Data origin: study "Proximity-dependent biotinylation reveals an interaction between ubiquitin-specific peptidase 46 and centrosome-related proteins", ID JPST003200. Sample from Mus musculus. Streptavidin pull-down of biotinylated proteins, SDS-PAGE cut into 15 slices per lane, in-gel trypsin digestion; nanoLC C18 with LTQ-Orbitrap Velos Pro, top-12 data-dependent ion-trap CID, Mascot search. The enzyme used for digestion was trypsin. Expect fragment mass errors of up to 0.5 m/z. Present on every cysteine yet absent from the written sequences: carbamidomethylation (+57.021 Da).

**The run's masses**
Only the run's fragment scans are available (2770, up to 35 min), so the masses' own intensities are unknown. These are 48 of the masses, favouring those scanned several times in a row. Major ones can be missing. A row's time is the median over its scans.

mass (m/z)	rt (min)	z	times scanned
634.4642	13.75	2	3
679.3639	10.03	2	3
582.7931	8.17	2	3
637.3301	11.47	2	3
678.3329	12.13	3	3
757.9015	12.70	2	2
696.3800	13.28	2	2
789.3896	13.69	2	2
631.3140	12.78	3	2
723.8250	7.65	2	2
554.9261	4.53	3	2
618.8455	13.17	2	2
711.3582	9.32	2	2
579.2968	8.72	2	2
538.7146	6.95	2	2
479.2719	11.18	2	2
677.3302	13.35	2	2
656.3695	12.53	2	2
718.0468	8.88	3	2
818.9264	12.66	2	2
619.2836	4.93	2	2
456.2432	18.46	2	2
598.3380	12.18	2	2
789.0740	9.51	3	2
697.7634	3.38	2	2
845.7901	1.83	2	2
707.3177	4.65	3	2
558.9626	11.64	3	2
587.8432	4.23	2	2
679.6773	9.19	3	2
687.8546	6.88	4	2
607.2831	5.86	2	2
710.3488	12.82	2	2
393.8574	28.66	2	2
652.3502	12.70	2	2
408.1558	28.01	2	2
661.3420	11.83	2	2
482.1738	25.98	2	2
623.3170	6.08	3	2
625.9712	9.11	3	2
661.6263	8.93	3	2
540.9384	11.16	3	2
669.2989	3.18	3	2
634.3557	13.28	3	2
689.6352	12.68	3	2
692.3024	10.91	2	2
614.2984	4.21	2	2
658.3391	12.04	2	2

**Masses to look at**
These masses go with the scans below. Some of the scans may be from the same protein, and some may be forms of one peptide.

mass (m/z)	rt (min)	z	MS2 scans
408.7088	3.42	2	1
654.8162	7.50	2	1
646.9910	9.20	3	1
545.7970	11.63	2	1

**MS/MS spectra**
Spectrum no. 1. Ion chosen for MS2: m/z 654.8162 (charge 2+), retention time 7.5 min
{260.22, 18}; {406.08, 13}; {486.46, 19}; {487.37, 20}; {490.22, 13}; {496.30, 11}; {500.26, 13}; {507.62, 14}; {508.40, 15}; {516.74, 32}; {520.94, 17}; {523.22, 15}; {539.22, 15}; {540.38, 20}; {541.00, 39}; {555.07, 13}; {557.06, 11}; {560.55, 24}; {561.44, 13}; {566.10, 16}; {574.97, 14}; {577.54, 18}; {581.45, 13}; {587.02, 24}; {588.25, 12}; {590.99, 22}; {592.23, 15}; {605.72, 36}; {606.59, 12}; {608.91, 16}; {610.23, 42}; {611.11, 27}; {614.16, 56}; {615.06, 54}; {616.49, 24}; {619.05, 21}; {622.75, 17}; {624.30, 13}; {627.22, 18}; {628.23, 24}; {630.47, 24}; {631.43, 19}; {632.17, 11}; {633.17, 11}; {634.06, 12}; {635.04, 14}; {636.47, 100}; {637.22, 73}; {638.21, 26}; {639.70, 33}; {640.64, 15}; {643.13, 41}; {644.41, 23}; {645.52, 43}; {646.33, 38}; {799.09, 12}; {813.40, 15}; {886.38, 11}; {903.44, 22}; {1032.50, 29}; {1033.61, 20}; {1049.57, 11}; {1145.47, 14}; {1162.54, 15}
Marked peaks: y2 (260.22) | b3 (406.08) | y4 (487.37) | y8^2 (516.74) | b4 (566.10) | y9^2 (581.45) | precursor-H2O^2 (645.52) | y7-NH3 (886.38) | y7 (903.44) | y8 (1032.50) | y8 M+1 (1033.61) | b8 (1049.57) | b9-NH3 (1145.47) | b9 (1162.54)
Leading candidate: FEECQQNIIK - 99%
From: E3 SUMO-protein ligase RanBP2 (Ranbp2, Q9ERU9)

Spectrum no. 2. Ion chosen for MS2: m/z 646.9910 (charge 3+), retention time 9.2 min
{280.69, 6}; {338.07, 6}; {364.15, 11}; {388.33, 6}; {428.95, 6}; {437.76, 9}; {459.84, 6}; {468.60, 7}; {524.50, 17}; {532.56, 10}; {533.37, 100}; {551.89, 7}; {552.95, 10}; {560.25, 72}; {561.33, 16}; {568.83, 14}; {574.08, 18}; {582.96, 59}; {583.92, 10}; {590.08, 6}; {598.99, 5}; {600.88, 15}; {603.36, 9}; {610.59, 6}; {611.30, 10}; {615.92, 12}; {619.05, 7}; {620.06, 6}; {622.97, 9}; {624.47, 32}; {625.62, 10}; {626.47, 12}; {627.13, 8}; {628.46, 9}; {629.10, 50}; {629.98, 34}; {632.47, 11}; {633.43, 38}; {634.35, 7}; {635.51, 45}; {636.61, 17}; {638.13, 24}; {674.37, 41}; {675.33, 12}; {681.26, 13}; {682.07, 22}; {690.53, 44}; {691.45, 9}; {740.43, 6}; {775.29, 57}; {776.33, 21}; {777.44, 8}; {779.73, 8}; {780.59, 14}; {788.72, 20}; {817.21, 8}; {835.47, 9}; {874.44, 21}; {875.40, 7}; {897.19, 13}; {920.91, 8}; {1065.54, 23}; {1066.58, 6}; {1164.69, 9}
Marked peaks: y5^2 (280.69) | y3 (364.15) | y7^2 (388.33) | y8^2 (437.76) | b9-H2O^2 (459.84) | b9^2 (468.60) | b10-H2O^2 (524.50) | b10^2 (533.37) | y10^2 (552.95) | y5 (560.25) | y5 M+1 (561.33) | b11^2 (582.96) | b12-H2O^2 (624.47) | b12^2 (633.43) | y6 (674.37) | y6 M+1 (675.33) | b13^2 (690.53) | y7 (775.29) | y7 M+1 (776.33) | b15^2 (788.72) | b16^2 (817.21) | b8 or y15^2 (835.47) | y8 (874.44) | y8 M+1 (875.40) | b17^2 (897.19) | y17^2 (920.91) | b10 (1065.54) | b10 M+1 (1066.58) | b11 (1164.69)
Leading candidate: VGIEHIGETEVTNPVGCK - 99%
From: E3 SUMO-protein ligase RanBP2 (Ranbp2, Q9ERU9)

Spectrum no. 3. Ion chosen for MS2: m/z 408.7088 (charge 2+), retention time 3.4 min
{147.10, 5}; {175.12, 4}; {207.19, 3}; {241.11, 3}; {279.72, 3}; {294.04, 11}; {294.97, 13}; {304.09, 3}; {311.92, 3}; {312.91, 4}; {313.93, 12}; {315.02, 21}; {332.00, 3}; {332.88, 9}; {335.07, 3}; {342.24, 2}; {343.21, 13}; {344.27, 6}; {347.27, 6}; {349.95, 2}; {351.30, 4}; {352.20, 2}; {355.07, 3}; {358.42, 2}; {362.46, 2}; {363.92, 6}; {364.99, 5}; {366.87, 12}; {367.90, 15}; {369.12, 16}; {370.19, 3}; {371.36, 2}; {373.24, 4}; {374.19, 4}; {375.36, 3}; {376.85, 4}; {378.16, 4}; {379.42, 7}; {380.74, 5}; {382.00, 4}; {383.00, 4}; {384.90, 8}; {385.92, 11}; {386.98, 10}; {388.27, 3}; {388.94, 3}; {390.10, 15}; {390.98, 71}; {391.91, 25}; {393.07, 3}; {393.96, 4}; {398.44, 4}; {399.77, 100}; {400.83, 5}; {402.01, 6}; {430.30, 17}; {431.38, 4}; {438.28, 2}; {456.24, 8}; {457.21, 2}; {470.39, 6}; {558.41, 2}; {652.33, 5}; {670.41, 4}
Marked peaks: y1 (147.10) | b2-H2O (241.11) | y3 (343.21) | b3-H2O (369.12) | precursor-H2O^2 (399.77) | y4 (430.30) | y4 M+1 (431.38) | b4-H2O (456.24) | b6-H2O (652.33)
Leading candidate: EEQSPVK - 98%
From: Microtubule-associated protein 1B (Map1b, P14873)

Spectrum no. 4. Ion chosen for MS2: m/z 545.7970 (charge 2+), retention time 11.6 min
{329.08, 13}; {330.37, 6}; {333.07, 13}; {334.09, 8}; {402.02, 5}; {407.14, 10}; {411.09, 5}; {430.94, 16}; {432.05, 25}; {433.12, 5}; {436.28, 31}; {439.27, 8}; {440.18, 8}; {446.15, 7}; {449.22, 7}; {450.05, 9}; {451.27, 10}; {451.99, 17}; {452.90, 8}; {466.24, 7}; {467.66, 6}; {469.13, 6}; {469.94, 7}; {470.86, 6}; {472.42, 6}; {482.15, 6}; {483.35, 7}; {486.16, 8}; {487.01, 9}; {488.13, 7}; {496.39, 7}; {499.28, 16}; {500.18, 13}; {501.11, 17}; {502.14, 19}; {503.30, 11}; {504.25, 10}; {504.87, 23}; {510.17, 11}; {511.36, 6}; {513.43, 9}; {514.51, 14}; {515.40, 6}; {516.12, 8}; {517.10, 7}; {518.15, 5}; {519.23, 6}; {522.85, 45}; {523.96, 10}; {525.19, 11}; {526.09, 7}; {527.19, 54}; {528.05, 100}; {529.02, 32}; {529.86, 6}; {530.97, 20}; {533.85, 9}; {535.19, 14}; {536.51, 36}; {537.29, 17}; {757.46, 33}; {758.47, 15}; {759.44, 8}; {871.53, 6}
Marked peaks: nothing assigned
Leading candidate: no confident match

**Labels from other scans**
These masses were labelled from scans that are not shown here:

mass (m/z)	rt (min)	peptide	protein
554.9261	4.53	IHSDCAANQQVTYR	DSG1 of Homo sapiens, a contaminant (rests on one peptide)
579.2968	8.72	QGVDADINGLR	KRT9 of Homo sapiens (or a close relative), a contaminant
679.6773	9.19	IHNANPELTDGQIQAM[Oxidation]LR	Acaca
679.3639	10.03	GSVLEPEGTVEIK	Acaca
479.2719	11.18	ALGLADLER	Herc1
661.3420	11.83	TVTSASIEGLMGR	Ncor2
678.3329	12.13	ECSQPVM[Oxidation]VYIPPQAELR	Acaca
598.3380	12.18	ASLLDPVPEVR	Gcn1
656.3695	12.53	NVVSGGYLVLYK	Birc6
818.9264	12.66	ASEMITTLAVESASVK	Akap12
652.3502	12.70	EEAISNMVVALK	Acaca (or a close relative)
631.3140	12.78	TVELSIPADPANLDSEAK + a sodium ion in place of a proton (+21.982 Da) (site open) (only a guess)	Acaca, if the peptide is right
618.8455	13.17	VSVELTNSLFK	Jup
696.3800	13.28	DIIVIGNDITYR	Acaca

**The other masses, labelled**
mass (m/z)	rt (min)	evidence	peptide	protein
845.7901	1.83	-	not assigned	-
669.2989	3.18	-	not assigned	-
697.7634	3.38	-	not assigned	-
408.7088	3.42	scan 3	EEQSPVK	Map1b
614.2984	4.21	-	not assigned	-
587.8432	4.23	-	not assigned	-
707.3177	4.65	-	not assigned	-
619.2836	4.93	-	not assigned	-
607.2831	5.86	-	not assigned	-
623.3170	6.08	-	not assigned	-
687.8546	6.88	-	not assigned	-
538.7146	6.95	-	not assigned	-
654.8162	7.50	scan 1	FEECQQNIIK	Ranbp2
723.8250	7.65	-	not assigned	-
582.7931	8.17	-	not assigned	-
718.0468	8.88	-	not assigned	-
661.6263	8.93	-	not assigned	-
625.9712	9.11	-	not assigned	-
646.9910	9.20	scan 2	VGIEHIGETEVTNPVGCK	Ranbp2
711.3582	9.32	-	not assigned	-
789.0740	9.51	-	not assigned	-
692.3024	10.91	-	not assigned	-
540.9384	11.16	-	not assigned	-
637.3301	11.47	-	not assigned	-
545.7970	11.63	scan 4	not assigned	-
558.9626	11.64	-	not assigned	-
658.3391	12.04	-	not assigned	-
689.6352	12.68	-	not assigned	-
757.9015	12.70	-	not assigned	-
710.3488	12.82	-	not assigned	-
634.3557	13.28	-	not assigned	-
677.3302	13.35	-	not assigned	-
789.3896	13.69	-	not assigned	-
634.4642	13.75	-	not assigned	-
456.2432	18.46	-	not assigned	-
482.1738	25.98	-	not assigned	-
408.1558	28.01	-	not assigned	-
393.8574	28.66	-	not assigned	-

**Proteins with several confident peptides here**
- Scans 1 and 2: 2 peptides of E3 SUMO-protein ligase RanBP2 (Ranbp2, Q9ERU9). These scans cover residues 2610-2627 and 2866-2875 of its 3053 residues.